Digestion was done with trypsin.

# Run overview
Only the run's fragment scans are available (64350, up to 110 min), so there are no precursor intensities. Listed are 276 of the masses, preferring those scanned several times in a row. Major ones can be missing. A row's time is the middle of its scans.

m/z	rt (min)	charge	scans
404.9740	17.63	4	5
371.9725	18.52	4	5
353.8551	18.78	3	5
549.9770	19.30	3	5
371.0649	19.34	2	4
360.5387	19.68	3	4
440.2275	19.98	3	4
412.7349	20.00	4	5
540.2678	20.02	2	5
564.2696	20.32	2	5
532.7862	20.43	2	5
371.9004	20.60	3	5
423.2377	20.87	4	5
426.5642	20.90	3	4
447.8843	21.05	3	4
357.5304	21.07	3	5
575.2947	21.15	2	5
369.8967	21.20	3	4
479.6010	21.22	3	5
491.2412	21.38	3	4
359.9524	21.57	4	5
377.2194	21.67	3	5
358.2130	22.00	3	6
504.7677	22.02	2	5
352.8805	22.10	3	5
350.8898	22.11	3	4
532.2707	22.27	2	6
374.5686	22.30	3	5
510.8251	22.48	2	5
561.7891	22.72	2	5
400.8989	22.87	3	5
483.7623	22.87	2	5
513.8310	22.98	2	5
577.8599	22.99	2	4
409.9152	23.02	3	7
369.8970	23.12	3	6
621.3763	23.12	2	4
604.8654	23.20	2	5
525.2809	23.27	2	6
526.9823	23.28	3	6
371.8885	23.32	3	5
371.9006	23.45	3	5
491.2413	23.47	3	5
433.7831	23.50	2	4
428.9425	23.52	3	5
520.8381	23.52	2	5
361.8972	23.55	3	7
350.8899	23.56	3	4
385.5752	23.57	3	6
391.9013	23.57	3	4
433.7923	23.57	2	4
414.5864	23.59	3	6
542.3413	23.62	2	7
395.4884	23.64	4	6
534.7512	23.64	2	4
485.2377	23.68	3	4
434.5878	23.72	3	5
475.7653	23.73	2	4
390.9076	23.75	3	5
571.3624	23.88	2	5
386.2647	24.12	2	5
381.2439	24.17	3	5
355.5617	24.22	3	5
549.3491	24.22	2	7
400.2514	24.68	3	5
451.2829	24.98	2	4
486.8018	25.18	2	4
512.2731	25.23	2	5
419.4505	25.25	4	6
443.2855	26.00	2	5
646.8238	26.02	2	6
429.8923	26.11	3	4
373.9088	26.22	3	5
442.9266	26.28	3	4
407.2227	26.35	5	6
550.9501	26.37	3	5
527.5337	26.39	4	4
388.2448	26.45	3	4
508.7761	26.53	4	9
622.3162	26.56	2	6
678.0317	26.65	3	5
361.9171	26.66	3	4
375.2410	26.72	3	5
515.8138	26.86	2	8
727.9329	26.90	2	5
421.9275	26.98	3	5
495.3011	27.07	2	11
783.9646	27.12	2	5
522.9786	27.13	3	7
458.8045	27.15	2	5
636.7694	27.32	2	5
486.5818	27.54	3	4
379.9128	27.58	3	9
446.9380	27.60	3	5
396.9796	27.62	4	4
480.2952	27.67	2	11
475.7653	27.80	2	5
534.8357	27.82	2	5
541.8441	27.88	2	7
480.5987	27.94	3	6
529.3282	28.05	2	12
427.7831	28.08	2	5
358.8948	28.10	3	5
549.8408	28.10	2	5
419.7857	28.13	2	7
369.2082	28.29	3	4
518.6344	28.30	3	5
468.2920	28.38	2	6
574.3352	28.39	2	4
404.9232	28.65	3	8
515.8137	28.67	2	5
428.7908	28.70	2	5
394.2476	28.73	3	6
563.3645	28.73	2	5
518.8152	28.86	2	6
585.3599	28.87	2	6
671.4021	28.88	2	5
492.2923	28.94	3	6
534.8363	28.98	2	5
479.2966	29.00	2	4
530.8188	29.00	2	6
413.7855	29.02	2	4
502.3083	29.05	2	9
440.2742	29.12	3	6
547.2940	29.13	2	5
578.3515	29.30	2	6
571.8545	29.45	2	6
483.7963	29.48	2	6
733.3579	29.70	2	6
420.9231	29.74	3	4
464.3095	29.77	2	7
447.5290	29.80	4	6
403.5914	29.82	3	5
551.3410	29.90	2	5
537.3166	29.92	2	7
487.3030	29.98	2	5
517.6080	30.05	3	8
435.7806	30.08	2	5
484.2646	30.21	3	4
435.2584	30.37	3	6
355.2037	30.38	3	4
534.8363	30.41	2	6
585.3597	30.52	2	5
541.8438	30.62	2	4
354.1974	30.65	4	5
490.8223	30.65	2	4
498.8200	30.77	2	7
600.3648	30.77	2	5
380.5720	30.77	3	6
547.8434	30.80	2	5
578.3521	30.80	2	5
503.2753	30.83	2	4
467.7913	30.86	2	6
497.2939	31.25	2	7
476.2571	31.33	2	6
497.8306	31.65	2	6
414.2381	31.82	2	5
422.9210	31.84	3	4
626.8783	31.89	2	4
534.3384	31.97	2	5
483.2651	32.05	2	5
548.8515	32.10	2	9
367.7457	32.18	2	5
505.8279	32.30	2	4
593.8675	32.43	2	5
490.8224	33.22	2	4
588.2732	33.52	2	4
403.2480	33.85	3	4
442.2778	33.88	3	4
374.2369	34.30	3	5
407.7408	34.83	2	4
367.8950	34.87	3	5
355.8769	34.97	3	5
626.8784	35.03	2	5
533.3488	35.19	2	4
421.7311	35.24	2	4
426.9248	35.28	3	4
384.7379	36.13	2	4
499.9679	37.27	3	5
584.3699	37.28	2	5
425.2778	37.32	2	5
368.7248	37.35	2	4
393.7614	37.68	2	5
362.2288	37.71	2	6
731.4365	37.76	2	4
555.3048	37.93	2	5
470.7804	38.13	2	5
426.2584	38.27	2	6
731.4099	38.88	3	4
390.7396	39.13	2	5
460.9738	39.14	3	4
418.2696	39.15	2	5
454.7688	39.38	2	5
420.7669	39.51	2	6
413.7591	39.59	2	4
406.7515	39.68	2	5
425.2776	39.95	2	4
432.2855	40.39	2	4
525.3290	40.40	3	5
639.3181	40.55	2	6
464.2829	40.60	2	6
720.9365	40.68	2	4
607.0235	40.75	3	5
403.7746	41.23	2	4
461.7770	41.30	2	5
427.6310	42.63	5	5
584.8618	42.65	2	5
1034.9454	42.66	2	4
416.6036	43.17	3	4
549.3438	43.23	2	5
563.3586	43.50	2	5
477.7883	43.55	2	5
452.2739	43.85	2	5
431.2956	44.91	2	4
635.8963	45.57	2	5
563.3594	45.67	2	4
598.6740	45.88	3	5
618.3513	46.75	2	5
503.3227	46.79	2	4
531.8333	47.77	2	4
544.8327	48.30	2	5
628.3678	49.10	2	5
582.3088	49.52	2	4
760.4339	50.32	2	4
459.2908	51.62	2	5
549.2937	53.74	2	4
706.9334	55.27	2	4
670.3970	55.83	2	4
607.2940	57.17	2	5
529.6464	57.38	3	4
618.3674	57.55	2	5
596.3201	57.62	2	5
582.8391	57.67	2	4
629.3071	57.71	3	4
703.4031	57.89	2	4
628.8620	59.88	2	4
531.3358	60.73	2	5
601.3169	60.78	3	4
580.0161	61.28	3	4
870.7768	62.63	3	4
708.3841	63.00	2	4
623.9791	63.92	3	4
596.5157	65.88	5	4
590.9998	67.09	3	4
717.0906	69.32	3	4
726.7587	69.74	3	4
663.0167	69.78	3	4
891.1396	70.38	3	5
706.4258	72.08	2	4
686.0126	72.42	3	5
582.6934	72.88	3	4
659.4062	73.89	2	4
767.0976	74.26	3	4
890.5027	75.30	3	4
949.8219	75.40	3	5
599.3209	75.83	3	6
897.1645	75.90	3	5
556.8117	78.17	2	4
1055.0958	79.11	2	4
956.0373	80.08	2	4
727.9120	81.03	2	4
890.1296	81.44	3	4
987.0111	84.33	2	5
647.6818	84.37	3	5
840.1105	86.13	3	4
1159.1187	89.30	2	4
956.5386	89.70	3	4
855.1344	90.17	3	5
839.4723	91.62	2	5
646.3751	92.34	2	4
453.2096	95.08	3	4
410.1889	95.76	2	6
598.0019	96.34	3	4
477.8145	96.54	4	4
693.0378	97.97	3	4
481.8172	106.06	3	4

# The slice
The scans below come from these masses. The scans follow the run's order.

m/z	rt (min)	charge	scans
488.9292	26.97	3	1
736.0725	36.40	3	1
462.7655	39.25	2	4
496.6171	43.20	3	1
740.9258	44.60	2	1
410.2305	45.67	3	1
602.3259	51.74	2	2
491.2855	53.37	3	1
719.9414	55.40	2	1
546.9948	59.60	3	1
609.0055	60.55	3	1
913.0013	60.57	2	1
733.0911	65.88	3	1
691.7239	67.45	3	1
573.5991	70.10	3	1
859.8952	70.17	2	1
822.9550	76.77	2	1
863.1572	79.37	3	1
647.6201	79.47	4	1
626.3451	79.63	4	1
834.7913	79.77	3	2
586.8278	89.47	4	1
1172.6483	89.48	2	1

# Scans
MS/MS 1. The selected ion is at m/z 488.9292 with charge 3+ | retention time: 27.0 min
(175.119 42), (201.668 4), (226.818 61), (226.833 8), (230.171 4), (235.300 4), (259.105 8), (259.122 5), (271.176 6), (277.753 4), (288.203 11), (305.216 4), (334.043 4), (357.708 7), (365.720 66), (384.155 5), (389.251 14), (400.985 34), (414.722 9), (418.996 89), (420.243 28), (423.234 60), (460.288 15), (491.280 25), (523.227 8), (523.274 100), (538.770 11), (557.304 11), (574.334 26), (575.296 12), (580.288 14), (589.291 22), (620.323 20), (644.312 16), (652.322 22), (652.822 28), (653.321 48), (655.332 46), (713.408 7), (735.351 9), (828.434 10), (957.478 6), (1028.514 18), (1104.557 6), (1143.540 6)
Possible peptides:
#1 (+304.21)-DAEDRNATIR (confident)
Fragment annotation:
y1 +R 175.119
y2 +I 288.203
y3 +T 389.251
y4 +A 460.288
y5 +N 574.334
y6++ +R 365.720
y7++ +D 423.234
y9++ +AE 523.274
b1 +(+304.21)-D 420.243
b2 +A 491.280
b3 +E 620.323
b4 +D 735.351
b7++ +RNA 538.770
b8++ +T 589.291
y2-NH3 271.176
y5-NH3 557.304
y6-NH3 713.408
y7-NH3 828.434
y7-NH3++ 414.722
y8-NH3 957.478
y9-NH3 1028.514
b8-H2O++ 580.288
tag ion 305.216

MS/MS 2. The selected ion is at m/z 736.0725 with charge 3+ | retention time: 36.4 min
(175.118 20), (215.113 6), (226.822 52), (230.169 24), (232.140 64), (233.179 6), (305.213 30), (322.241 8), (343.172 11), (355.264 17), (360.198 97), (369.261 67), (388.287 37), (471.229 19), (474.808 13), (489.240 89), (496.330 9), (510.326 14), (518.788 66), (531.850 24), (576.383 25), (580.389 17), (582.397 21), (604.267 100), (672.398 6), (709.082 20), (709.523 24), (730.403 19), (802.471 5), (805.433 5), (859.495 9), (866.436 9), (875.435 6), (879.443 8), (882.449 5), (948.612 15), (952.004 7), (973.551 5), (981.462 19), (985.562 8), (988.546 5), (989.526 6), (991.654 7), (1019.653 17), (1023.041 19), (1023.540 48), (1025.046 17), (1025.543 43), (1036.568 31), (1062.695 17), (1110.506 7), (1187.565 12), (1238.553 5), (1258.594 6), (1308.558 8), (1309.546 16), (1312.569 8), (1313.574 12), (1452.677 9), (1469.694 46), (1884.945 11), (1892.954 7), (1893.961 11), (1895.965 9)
Possible peptides:
#1 (+304.21)-K(+304.21)PNAC(+47.98)K(+304.21)DEQGR (probable)
Fragment annotation:
y1 +R 175.118
y2 +G 232.140
y3 +Q 360.198
y4 +E 489.240
y5 +D 604.267
y6 +K(+304.21) 1036.568
y6++ 518.788
y7 +C(+47.98) 1187.565
y8 +A 1258.594
y10 +PN 1469.694
b1++ +(+304.21)-K(+304.21) 369.261
b3 +PN 948.612
b3++ 474.808
b4 +A 1019.653
b4++ 510.326
b7++ +C(+47.98)K(+304.21)D 859.495
y2-NH3 215.113
y3-NH3 343.172
y4-H2O 471.229
y10-NH3 1452.677
a1 709.523
a4 991.654
precursor-NH3+++ 730.403
internal K(+304.21)DEQ 805.433
internal PNAC(+47.98)K(+304.21) 866.436
internal PNAC(+47.98)K(+304.21)D 981.462
tag ion 305.213

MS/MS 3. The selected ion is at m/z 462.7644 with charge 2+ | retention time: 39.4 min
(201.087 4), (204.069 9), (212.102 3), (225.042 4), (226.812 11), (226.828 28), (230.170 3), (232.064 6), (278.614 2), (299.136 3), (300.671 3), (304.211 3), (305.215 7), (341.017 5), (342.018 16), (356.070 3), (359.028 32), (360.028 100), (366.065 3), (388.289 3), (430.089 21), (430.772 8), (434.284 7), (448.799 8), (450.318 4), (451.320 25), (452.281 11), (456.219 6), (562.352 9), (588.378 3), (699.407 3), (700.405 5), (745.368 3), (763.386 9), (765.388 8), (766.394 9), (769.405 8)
Possible peptides: unassigned

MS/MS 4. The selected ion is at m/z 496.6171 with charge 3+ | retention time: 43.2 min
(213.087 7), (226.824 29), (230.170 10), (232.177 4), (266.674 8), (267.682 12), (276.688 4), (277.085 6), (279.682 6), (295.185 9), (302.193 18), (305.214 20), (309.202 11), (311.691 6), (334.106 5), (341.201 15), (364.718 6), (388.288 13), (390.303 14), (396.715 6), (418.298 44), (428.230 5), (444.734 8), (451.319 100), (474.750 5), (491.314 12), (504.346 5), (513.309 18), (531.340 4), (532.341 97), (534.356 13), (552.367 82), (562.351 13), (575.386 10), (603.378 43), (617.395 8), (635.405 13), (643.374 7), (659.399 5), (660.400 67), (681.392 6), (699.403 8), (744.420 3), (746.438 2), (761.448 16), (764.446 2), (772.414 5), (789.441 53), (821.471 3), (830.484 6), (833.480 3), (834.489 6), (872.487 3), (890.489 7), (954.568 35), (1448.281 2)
Possible peptides:
#1 (+304.21)-INAGEM(+15.99)TK(+304.21) (confident)
Fragment annotation:
y1 +K(+304.21) 451.319
y2 +T 552.367
y2++ 276.688
y3 +M(+15.99) 699.403
b1 +(+304.21)-I 418.298
b2 +N 532.341
b3 +A 603.378
b4 +G 660.400
b5 +E 789.441
y2-H2O 534.356
y2-H2O++ 267.682
y3-CH4SO 635.405
y3-H2O 681.392
y3-H2O++ 341.201
y4-CH4SO 764.446
y5-CH4SO 821.471
b4-NH3 643.374
b5-NH3 772.414
a1 390.303
a2 504.346
a3 575.386
a5 761.448
precursor++ 744.420
internal EM(+15.99) 277.085
internal GEM(+15.99) 334.106
tag ion 305.214

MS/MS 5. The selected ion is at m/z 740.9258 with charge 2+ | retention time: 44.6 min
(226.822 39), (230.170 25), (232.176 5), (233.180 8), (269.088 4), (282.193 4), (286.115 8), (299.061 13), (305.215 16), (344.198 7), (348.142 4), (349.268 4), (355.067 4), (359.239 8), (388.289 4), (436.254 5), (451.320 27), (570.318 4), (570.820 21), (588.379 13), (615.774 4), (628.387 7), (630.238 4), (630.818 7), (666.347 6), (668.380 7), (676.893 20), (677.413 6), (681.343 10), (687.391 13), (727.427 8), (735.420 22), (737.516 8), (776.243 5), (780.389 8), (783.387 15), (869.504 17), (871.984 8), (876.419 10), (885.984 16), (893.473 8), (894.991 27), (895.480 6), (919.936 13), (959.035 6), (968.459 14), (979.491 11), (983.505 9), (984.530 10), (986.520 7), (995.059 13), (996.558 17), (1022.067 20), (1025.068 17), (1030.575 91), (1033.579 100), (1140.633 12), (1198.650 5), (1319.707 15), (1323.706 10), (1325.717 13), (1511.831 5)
Possible peptides:
#1 (+304.21)-MTENIHK(+304.21) (probable)
Fragment annotation:
y1 +K(+304.21) 451.320
y2 +H 588.379
b1 +(+304.21)-M 436.254
b3 +TE 666.347
b4 +N 780.389
b5 +I 893.473
tag ion 305.215
Probably mixed in: (+304.21)-K(+304.21)SAADRDAAFEK(+304.21)/3 at m/z 741.10, with y3 727.427, y5 869.504, y6 984.530, y7 1140.633

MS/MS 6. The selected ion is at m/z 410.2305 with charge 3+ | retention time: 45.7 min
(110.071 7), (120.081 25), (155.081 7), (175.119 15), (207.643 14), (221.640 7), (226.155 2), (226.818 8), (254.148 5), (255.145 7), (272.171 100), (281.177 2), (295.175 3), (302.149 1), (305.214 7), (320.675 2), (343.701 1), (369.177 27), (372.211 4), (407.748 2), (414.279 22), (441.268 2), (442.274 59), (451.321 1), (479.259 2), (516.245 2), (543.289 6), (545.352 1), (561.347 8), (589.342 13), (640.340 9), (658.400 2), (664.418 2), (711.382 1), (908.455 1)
Possible peptides:
#1 (+304.21)-HFPGVDPR (confident)
Fragment annotation:
y1 +R 175.119
y2 +P 272.171
y5 +GVD 543.289
y6 +P 640.340
y6++ 320.675
b1 +(+304.21)-H 442.274
b1++ 221.640
b2 +F 589.342
b2++ 295.175
b3++ +P 343.701
b4++ +G 372.211
b6++ +VD 479.259
y2-NH3 255.145
a1 414.279
a2 561.347
a3 658.400
internal PG 155.081
internal PGV 254.148
internal FPG 302.149
internal PGVD 369.177
imm(H) 110.071
imm(F) 120.081
tag ion 305.214

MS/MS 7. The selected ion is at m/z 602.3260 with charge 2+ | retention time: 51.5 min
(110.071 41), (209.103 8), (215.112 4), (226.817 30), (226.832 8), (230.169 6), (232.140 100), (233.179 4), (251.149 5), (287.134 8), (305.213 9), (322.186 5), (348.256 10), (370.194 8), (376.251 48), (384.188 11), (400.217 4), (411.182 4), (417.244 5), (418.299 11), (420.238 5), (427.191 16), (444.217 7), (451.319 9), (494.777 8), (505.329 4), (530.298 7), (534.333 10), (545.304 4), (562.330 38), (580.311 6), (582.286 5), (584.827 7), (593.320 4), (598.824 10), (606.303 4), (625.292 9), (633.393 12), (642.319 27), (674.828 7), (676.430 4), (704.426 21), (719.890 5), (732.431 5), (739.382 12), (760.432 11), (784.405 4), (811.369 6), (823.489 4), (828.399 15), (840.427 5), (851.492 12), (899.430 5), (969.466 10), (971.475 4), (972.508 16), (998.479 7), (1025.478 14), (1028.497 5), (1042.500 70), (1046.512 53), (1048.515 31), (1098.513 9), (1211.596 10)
Possible peptides:
#1 (+304.21)-AWPTPDGR (probable)
Fragment annotation:
y2 +GR 232.140
y4 +PD 444.217
y6 +PT 642.319
y7 +W 828.399
b1 +(+304.21)-A 376.251
b2 +W 562.330
b4 +PT 760.432
b6 +PD 972.508
y2-NH3 215.112
y4-NH3 427.191
y6-NH3 625.292
y7-NH3 811.369
a1 348.256
a2 534.333
a4 732.431
precursor-H2O++ 593.320
tag ion 305.213
Probably mixed in: (+304.21)-LSQAFHAHLEETHGQIER/4 at m/z 602.57, with y3 417.244, b2 505.329, y4 545.304, b3 633.393, b4 704.426, y6 739.382, y7 840.427, b5 851.492, y9 1098.513, y10 1211.596

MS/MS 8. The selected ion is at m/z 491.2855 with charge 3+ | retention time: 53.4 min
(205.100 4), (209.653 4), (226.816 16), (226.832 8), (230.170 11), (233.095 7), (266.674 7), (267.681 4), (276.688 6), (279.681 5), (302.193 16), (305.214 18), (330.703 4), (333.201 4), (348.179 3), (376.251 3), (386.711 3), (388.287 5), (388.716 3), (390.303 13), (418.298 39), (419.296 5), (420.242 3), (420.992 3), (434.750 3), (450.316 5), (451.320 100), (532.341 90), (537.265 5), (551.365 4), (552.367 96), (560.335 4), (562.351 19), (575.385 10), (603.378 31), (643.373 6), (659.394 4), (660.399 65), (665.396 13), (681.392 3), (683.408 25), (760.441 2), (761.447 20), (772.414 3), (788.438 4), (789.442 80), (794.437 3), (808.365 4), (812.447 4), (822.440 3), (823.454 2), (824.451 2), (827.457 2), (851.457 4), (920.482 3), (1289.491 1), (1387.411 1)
Against scan 4, this peptide measures about 15.99 Da lighter. Recurring here: that scan's b1, b2, b3, b4, b5, y1, y2 and y2++. Shifted by that mass: that scan's y3 to 683.408.
Possible peptides:
#1 (+304.21)-INAGEMTK(+304.21) (confident)
Fragment annotation:
y1 +K(+304.21) 451.320
y2 +T 552.367
y2++ 276.688
y3 +M 683.408
y4 +E 812.447
b1 +(+304.21)-I 418.298
b2 +N 532.341
b3 +A 603.378
b4 +G 660.399
b5 +E 789.442
b6 +M 920.482
y2-H2O++ 267.681
y3-H2O 665.396
y3-H2O++ 333.201
y4-H2O 794.437
y5-H2O 851.457
b4-NH3 643.373
b5-NH3 772.414
a1 390.303
a3 575.385
a5 761.447
internal MT-CO 205.100
internal MT 233.095
tag ion 305.214

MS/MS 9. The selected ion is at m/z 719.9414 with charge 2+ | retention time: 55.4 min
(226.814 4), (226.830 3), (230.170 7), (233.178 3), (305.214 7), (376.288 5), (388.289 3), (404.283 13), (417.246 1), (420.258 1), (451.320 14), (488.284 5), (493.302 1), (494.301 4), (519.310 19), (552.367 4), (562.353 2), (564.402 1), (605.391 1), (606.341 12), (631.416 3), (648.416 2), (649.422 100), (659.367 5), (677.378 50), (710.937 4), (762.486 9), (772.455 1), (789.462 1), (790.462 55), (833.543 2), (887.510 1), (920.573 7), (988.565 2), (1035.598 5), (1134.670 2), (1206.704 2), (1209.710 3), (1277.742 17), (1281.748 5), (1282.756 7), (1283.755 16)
Possible peptides:
#1 (+304.21)-VDSAIPTK(+304.21) (confident)
Fragment annotation:
y1 +K(+304.21) 451.320
y2 +T 552.367
y3 +P 649.422
y5 +AI 833.543
y6 +S 920.573
y7 +D 1035.598
b1 +(+304.21)-V 404.283
b2 +D 519.310
b3 +S 606.341
b4 +A 677.378
b5 +I 790.462
b6 +P 887.510
b7 +T 988.565
y3-H2O 631.416
b4-H2O 659.367
b5-H2O 772.455
a1 376.288
precursor-H2O++ 710.937
tag ion 305.214

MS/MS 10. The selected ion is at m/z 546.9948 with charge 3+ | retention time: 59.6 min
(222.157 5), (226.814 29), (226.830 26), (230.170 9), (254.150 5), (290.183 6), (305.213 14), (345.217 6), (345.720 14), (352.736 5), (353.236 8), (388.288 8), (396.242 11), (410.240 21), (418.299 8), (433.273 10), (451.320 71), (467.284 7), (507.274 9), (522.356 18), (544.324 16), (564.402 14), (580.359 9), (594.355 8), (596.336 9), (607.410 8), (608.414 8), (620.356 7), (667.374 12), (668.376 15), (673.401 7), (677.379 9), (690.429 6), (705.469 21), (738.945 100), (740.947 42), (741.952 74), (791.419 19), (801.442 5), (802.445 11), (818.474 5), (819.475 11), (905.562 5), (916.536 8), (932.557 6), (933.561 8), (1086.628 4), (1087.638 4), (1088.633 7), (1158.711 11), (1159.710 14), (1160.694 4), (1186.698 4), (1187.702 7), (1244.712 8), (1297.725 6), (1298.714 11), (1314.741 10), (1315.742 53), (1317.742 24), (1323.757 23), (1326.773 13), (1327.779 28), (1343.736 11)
Possible peptides:
#1 (+304.21)-DSLGNVGQIK(+304.21) (probable)
Fragment annotation:
y1 +K(+304.21) 451.320
y2 +I 564.402
b2 +(+304.21)-DS 507.274
b3 +L 620.356
b4 +G 677.379
b5 +N 791.419
tag ion 305.213

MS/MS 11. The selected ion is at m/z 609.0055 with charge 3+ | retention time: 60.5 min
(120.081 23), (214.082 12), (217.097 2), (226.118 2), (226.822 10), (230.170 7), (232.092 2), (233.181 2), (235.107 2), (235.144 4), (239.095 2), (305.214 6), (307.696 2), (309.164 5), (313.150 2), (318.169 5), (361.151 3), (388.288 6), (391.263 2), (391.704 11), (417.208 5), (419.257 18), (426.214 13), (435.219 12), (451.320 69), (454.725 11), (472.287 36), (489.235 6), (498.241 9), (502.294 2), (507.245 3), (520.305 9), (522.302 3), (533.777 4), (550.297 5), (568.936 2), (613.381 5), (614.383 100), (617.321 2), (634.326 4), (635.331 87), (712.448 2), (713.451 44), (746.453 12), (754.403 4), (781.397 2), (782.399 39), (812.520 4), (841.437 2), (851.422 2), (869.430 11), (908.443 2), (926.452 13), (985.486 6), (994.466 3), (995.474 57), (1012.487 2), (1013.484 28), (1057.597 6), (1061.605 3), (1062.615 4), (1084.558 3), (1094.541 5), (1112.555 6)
Possible peptides:
#1 (+304.21)-NTDFSGSVVYK(+304.21) (confident)
Fragment annotation:
y1 +K(+304.21) 451.320
y2 +Y 614.383
y2++ 307.696
y3 +V 713.451
y4 +V 812.520
y7++ +SGS 522.302
b1 +(+304.21)-N 419.257
b2 +T 520.305
b3 +D 635.331
b4 +F 782.399
b5 +S 869.430
b6 +G 926.452
b7 +S 1013.484
b8 +V 1112.555
b2-H2O 502.294
b3-H2O 617.321
b5-H2O 851.422
b6-H2O 908.443
b7-H2O 995.474
b8-H2O 1094.541
a1 391.263
a4 754.403
a5 841.437
a7 985.486
a8 1084.558
internal SGS-H2O 214.082
internal FS-H2O 217.097
internal SGS 232.092
internal FS 235.107
imm(F) 120.081
tag ion 305.214

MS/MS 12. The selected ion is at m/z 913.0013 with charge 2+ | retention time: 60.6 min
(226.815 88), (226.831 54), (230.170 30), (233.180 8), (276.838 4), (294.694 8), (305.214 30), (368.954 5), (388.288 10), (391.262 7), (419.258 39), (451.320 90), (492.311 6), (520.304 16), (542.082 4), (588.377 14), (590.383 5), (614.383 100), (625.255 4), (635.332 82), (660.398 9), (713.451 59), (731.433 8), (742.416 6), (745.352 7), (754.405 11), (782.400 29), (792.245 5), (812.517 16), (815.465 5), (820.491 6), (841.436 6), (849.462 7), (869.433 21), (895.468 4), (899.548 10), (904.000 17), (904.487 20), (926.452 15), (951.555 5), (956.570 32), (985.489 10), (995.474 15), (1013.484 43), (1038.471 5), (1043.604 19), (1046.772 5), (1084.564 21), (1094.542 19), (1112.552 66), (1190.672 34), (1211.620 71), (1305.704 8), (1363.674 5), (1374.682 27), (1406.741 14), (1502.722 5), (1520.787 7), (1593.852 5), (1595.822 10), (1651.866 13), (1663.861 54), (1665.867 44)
The same neutral mass as scan 11, in a different charge state and at about the same time. The peaks in common include that scan's b5, b6, b7, b8, y1, y2, y3 and y4.
Possible peptides:
#1 (+304.21)-NTDFSGSVVYK(+304.21) (confident)
Fragment annotation:
y1 +K(+304.21) 451.320
y2 +Y 614.383
y3 +V 713.451
y4 +V 812.517
y5 +S 899.548
y6 +G 956.570
y7 +S 1043.604
y8 +F 1190.672
y9 +D 1305.704
y10 +T 1406.741
b1 +(+304.21)-N 419.258
b2 +T 520.304
b3 +D 635.332
b4 +F 782.400
b5 +S 869.433
b6 +G 926.452
b7 +S 1013.484
b8 +V 1112.552
b9 +V 1211.620
b10 +Y 1374.682
b7-H2O 995.474
b8-H2O 1094.542
a1 391.262
a2 492.311
a4 754.405
a5 841.436
a7 985.489
a8 1084.564
precursor-H2O++ 904.000
precursor-NH3++ 904.487
tag ion 305.214

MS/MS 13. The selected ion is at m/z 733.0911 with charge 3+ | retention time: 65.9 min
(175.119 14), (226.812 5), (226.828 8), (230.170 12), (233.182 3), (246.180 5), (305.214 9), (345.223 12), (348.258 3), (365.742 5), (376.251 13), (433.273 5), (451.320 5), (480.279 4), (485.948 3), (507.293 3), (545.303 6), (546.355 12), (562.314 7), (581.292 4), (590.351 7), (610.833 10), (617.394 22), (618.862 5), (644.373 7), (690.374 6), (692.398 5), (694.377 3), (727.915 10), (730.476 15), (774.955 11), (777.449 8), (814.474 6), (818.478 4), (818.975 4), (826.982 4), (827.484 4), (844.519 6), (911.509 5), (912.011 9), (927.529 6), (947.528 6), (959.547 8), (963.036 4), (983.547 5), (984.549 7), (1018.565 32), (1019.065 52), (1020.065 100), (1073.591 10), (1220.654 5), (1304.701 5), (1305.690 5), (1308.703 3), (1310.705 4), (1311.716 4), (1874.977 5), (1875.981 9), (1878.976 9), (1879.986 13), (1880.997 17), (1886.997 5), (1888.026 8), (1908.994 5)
Possible peptides:
#1 (+304.21)-AGEQGK(+304.21)GFAVVAEAVR (confident)
Fragment annotation:
y1 +R 175.119
y3 +AV 345.223
y5 +AE 545.303
y6 +V 644.373
y8 +AV 814.474
y10 +GF 1018.565
y13++ +QGK(+304.21) 818.478
y15++ +GE 911.509
b1 +(+304.21)-A 376.251
b2 +G 433.273
b3 +E 562.314
b4 +Q 690.374
b6++ +GK(+304.21) 590.351
b7++ +G 618.862
b8++ +F 692.398
b9++ +A 727.915
b10++ +V 777.449
b11++ +V 826.982
a1 348.258
tag ion 305.214
y13++ isotope 818.975
b11++ isotope 827.484
y15++ isotope 912.011

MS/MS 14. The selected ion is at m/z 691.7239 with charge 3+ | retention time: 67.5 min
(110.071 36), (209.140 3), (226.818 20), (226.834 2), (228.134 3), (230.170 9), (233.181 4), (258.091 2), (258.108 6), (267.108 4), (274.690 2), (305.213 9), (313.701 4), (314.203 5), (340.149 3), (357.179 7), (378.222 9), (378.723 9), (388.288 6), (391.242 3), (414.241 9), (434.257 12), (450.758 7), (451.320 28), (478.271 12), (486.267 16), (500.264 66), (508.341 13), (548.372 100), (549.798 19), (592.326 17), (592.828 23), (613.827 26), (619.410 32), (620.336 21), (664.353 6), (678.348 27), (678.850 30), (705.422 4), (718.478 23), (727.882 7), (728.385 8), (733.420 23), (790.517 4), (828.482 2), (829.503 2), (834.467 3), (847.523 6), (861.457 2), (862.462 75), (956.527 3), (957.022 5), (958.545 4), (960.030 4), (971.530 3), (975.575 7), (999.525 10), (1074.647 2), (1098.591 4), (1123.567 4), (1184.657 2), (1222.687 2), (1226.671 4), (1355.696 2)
Possible peptides:
#1 (+304.21)-EWIEHVQEVAPK(+304.21) (confident)
Fragment annotation:
y1 +K(+304.21) 451.320
y2 +P 548.372
y2++ 274.690
y3 +A 619.410
y4 +V 718.478
y5 +E 847.523
y6 +Q 975.575
y7 +V 1074.647
b1 +(+304.21)-E 434.257
b2 +W 620.336
b3 +I 733.420
b4 +E 862.462
b5 +H 999.525
b5++ 500.264
b6 +V 1098.591
b6++ 549.798
b7++ +Q 613.827
b8 +E 1355.696
b8++ 678.348
b9++ +V 727.882
y5-H2O 829.503
y6-NH3 958.545
a3 705.422
a4 834.467
a5 971.530
internal VQ 228.134
internal QE 258.108
internal EH 267.108
internal VQE 357.179
imm(H) 110.071
tag ion 305.213
b8++ isotope 678.850
b9++ isotope 728.385

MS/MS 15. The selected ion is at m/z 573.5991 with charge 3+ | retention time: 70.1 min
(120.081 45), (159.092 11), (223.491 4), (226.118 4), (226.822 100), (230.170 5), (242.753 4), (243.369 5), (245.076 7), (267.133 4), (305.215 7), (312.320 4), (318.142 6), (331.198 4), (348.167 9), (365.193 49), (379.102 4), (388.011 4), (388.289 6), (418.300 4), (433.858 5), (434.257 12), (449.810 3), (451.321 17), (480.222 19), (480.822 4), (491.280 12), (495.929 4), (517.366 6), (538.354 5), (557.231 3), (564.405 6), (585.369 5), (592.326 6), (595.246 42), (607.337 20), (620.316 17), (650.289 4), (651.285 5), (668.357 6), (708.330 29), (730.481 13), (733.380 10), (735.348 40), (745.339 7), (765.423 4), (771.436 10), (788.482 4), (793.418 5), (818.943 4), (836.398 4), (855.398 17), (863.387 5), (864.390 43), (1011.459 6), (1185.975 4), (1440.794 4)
Possible peptides:
#1 (+304.21)-EGEDEFLDDW(+3.99)R (probable)
Fragment annotation:
y2 +W(+3.99)R 365.193
y3 +D 480.222
y4 +D 595.246
y5 +L 708.330
y6 +F 855.398
b1 +(+304.21)-E 434.257
b2 +G 491.280
b3 +E 620.316
b4 +D 735.348
b5 +E 864.390
b6 +F 1011.459
y2-NH3 348.167
a3 592.326
a5 836.398
internal ED 245.076
imm(F) 120.081
imm(W) 159.092
tag ion 305.215

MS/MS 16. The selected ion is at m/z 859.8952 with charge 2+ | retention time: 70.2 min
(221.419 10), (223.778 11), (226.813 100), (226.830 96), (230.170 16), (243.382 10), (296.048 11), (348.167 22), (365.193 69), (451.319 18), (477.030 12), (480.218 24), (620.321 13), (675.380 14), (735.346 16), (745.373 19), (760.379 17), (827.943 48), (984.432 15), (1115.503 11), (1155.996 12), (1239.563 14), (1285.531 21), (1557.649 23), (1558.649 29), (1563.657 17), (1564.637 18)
Same neutral mass as scan 15, at another charge and at about the same time. Shared peaks include scan 15's b3, b4, y2 and y3.
Possible peptides:
#1 (+304.21)-EGEDEFLDDW(+3.99)R (probable)
Fragment annotation:
y2 +W(+3.99)R 365.193
y3 +D 480.218
y7 984.432
y10 +GED 1285.531
b3 +(+304.21)-EGE 620.321
b4 +D 735.346
b8 1239.563
y2-NH3 348.167

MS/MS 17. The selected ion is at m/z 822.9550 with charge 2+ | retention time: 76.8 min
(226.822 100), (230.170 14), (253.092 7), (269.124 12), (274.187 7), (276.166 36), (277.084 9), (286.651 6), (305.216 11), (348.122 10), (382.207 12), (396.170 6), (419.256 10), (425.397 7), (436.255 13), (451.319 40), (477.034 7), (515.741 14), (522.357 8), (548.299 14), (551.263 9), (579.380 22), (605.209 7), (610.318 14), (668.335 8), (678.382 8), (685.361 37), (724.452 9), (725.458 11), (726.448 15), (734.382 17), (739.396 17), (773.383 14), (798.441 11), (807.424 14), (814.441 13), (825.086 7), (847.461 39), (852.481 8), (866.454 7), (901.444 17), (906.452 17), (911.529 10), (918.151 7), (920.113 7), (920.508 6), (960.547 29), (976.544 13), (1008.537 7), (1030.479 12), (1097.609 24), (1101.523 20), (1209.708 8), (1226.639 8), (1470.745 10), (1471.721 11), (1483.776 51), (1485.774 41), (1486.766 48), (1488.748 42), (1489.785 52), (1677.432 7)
Possible peptides:
#1 (+304.21)-NEWILPGNLER (confident)
Fragment annotation:
y6 685.361
y7 +L 798.441
y8 +I 911.529
y9 +W 1097.609
y10 +E 1226.639
b1 +(+304.21)-N 419.256
b2 +E 548.299
b3 +W 734.382
b4 +I 847.461
b5 +L 960.547
y6-NH3 668.335
precursor-NH3++ 814.441
internal PGN 269.124
internal LPGN 382.207
tag ion 305.216

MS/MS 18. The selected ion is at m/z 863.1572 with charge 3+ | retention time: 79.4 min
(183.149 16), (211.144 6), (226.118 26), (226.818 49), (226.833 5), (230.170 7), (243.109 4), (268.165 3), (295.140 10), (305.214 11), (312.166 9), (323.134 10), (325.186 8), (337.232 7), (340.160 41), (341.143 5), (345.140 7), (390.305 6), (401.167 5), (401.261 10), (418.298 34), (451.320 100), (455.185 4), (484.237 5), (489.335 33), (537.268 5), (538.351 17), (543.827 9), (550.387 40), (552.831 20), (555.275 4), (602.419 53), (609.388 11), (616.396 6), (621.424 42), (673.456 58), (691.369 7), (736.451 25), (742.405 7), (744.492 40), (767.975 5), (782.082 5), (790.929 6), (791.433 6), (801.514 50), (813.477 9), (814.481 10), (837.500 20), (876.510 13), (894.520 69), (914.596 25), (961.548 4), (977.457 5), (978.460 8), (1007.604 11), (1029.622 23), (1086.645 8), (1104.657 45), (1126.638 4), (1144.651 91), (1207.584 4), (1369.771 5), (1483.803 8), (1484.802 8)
Possible peptides:
#1 (+304.21)-IAIAAGIDDPQNPIGTDAVK(+304.21) (confident)
Fragment annotation:
y1 +K(+304.21) 451.320
y2 +V 550.387
y3 +A 621.424
y4 +D 736.451
y5 +T 837.500
y6 +G 894.520
y7 +I 1007.604
y8 +P 1104.657
y8++ 552.831
b1 +(+304.21)-I 418.298
b2 +A 489.335
b3 +I 602.419
b4 +A 673.456
b5 +A 744.492
b6 +G 801.514
b7 +I 914.596
b8 +D 1029.622
b9 +D 1144.651
b11 +PQ 1369.771
b12 +N 1483.803
y6-H2O 876.510
y8-H2O 1086.645
y8-H2O++ 543.827
b9-H2O 1126.638
a1 390.305
internal PI-CO 183.149
internal PI 211.144
internal PQ 226.118
internal QN 243.109
internal PIG 268.165
internal NPI 325.186
internal PQN 340.160
internal DPQ 341.143
internal GTDA 345.140
internal GIDD 401.167
internal DPQN 455.185
internal PIGTD 484.237
internal PIGTDA 555.275
tag ion 305.214
b12 isotope 1484.802

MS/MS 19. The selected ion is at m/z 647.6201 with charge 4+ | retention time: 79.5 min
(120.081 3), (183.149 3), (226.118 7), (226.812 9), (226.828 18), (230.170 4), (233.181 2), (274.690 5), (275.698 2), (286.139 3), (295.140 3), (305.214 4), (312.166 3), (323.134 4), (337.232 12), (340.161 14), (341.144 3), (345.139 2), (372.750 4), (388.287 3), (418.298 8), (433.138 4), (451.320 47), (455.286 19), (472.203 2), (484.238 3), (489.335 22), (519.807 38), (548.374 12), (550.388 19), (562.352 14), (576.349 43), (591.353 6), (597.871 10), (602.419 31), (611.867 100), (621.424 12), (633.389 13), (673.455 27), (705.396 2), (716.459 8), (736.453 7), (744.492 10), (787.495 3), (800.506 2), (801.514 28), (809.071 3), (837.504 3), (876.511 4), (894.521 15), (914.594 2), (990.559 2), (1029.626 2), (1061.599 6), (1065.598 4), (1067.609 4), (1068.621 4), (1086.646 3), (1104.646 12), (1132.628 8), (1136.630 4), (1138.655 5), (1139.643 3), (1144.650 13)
The same neutral mass as scan 18, at another charge and at about the same time. Shared peaks include that scan's b8, b9, y1, y2, y3, y4, y5 and y6.
Possible peptides:
#1 (+304.21)-IAIAAGIDDPQNPIGTDAVK(+304.21) (confident)
Fragment annotation:
y1 +K(+304.21) 451.320
y2 +V 550.388
y2++ 275.698
y3 +A 621.424
y4 +D 736.453
y5 +T 837.504
y6 +G 894.521
b1 +(+304.21)-I 418.298
b2 +A 489.335
b3 +I 602.419
b4 +A 673.455
b5 +A 744.492
b6 +G 801.514
b7 +I 914.594
b8 +D 1029.626
b9 +D 1144.650
y6-H2O 876.511
y8-H2O 1086.646
internal GID 286.139
internal PQN 340.161
internal DPQ 341.144
internal GTDA 345.139
internal PIGTD 484.238
tag ion 305.214

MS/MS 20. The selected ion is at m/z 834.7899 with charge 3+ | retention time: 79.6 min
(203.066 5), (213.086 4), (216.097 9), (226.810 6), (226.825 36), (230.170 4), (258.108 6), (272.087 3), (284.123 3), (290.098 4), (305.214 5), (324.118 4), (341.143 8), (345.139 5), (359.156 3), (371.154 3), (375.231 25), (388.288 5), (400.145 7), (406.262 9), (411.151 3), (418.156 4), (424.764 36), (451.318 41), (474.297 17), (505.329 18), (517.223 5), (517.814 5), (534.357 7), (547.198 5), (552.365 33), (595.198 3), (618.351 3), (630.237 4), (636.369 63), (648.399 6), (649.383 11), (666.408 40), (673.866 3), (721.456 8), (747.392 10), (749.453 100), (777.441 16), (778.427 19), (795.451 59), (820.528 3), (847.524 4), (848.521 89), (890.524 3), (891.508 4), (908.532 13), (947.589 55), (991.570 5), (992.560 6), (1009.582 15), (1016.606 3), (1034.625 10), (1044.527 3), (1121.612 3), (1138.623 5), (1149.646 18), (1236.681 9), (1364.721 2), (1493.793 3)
Possible peptides:
#1 (+304.21)-TVMIVVSDSQETIENTK(+304.21) (confident)
Fragment annotation:
y1 +K(+304.21) 451.318
y2 +T 552.365
y3 +N 666.408
y4 +E 795.451
y5 +I 908.532
y6 +T 1009.582
y7 +E 1138.623
b1 +(+304.21)-T 406.262
b2 +V 505.329
b3 +M 636.369
b4 +I 749.453
b5 +V 848.521
b6 +V 947.589
b7 +S 1034.625
b8 +D 1149.646
b9 +S 1236.681
y2-H2O 534.357
y3-H2O 648.399
y3-NH3 649.383
y4-H2O 777.441
y4-NH3 778.427
y5-H2O 890.524
y5-NH3 891.508
y6-H2O 991.570
y6-NH3 992.560
b7-H2O 1016.606
a4 721.456
a5 820.528
internal SD 203.066
internal SQ 216.097
internal QE 258.108
internal SDS-H2O 272.087
internal SDS 290.098
internal QET-H2O 341.143
internal SQE 345.139
internal QET 359.156
internal SDSQ 418.156
tag ion 305.214

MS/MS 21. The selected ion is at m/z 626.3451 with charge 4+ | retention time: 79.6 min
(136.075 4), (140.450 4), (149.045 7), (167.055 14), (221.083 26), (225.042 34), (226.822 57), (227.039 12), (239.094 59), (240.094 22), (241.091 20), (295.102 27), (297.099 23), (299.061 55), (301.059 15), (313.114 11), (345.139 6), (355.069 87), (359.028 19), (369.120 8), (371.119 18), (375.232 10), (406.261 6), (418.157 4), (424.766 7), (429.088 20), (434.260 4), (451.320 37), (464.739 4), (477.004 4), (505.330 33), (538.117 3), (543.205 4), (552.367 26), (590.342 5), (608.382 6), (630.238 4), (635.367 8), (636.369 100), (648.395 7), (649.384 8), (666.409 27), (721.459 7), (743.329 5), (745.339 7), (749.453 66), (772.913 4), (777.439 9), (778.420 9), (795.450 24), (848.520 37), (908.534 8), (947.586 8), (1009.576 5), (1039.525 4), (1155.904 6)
The same neutral mass as scan 20, at another charge and at about the same time. Shared peaks include scan 20's b5, b6, y1, y2, y3, y4, y5 and y6.
Possible peptides:
#1 (+304.21)-TVMIVVSDSQETIENTK(+304.21) (confident)
Fragment annotation:
y1 +K(+304.21) 451.320
y2 +T 552.367
y3 +N 666.409
y4 +E 795.450
y5 +I 908.534
y6 +T 1009.576
b1 +(+304.21)-T 406.261
b2 +V 505.330
b3 +M 636.369
b4 +I 749.453
b5 +V 848.520
b6 +V 947.586
y3-H2O 648.395
y3-NH3 649.384
y4-H2O 777.439
y4-NH3 778.420
a4 721.459
internal SQE 345.139
internal SDSQ 418.157

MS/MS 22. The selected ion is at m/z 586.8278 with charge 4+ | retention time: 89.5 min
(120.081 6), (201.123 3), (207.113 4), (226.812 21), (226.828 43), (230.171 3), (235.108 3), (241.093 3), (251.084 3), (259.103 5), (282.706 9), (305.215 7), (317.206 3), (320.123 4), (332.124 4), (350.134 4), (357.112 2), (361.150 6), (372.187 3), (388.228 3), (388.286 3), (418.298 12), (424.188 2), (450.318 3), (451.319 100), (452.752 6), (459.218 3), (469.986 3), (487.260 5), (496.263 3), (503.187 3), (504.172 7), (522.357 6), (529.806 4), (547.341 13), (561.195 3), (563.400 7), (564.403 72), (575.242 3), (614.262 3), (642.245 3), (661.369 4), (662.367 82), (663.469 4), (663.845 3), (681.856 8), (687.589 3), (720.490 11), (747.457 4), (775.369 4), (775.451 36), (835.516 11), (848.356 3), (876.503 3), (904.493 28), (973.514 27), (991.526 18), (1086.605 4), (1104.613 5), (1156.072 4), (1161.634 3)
Possible peptides:
#1 (+304.21)-LEDLESIGNSFDGVLK(+304.21) (confident)
Fragment annotation:
y1 +K(+304.21) 451.319
y2 +L 564.403
y2++ 282.706
y3 +V 663.469
y4 +G 720.490
y5 +D 835.516
b1 +(+304.21)-L 418.298
b2 +E 547.341
b3 +D 662.367
b4 +L 775.451
b5 +E 904.493
b6 +S 991.526
b7 +I 1104.613
b8 +G 1161.634
b6-H2O 973.514
b7-H2O 1086.605
a4 747.457
a5 876.503
internal SI 201.123
internal SF-CO 207.113
internal SF 235.108
internal GNS-H2O 241.093
internal GNS 259.103
internal FDG 320.123
internal SFD-H2O 332.124
internal SFD 350.134
internal SIGN 372.187
imm(F) 120.081
tag ion 305.215

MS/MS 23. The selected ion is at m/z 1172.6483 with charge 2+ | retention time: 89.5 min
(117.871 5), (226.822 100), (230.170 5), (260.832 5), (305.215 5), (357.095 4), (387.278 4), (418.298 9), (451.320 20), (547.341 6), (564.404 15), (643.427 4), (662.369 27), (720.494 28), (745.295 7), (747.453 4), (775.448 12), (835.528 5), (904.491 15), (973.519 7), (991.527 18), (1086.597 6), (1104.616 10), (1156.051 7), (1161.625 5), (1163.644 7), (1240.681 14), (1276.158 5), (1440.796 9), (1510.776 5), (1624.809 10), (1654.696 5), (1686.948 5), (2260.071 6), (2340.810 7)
The same neutral mass as scan 22, at another charge and at about the same time. The peaks in common include scan 22's b5, b6, b7, b8, y1, y2, y4 and y5.
Possible peptides:
#1 (+304.21)-LEDLESIGNSFDGVLK(+304.21) (confident)
Fragment annotation:
y1 +K(+304.21) 451.320
y2 +L 564.404
y4 +GV 720.494
y5 +D 835.528
y9 1240.681
y11 +SI 1440.796
b1 +(+304.21)-L 418.298
b2 +E 547.341
b3 +D 662.369
b4 +L 775.448
b5 +E 904.491
b6 +S 991.527
b7 +I 1104.616
b8 +G 1161.625
b12 1624.809
b6-H2O 973.519
b7-H2O 1086.597
a4 747.453
precursor-H2O++ 1163.644
tag ion 305.215

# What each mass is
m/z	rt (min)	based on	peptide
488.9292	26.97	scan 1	(+304.21)-DAEDRNATIR
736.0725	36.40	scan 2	(+304.21)-K(+304.21)PNAC(+47.98)K(+304.21)DEQGR
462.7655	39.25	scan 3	unassigned
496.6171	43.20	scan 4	(+304.21)-INAGEM(+15.99)TK(+304.21)
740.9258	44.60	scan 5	(+304.21)-MTENIHK(+304.21)
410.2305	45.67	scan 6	(+304.21)-HFPGVDPR
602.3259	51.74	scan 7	(+304.21)-AWPTPDGR
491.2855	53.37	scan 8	(+304.21)-INAGEMTK(+304.21)
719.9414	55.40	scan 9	(+304.21)-VDSAIPTK(+304.21)
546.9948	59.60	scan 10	(+304.21)-DSLGNVGQIK(+304.21)
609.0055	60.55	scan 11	(+304.21)-NTDFSGSVVYK(+304.21)
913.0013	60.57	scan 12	(+304.21)-NTDFSGSVVYK(+304.21)
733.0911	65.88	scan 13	(+304.21)-AGEQGK(+304.21)GFAVVAEAVR
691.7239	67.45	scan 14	(+304.21)-EWIEHVQEVAPK(+304.21)
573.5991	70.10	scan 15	(+304.21)-EGEDEFLDDW(+3.99)R
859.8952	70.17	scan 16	(+304.21)-EGEDEFLDDW(+3.99)R
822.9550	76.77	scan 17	(+304.21)-NEWILPGNLER
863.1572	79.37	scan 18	(+304.21)-IAIAAGIDDPQNPIGTDAVK(+304.21)
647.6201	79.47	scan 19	(+304.21)-IAIAAGIDDPQNPIGTDAVK(+304.21)
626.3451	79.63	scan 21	(+304.21)-TVMIVVSDSQETIENTK(+304.21)
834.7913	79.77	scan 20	(+304.21)-TVMIVVSDSQETIENTK(+304.21)
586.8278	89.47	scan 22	(+304.21)-LEDLESIGNSFDGVLK(+304.21)
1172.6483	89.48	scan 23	(+304.21)-LEDLESIGNSFDGVLK(+304.21)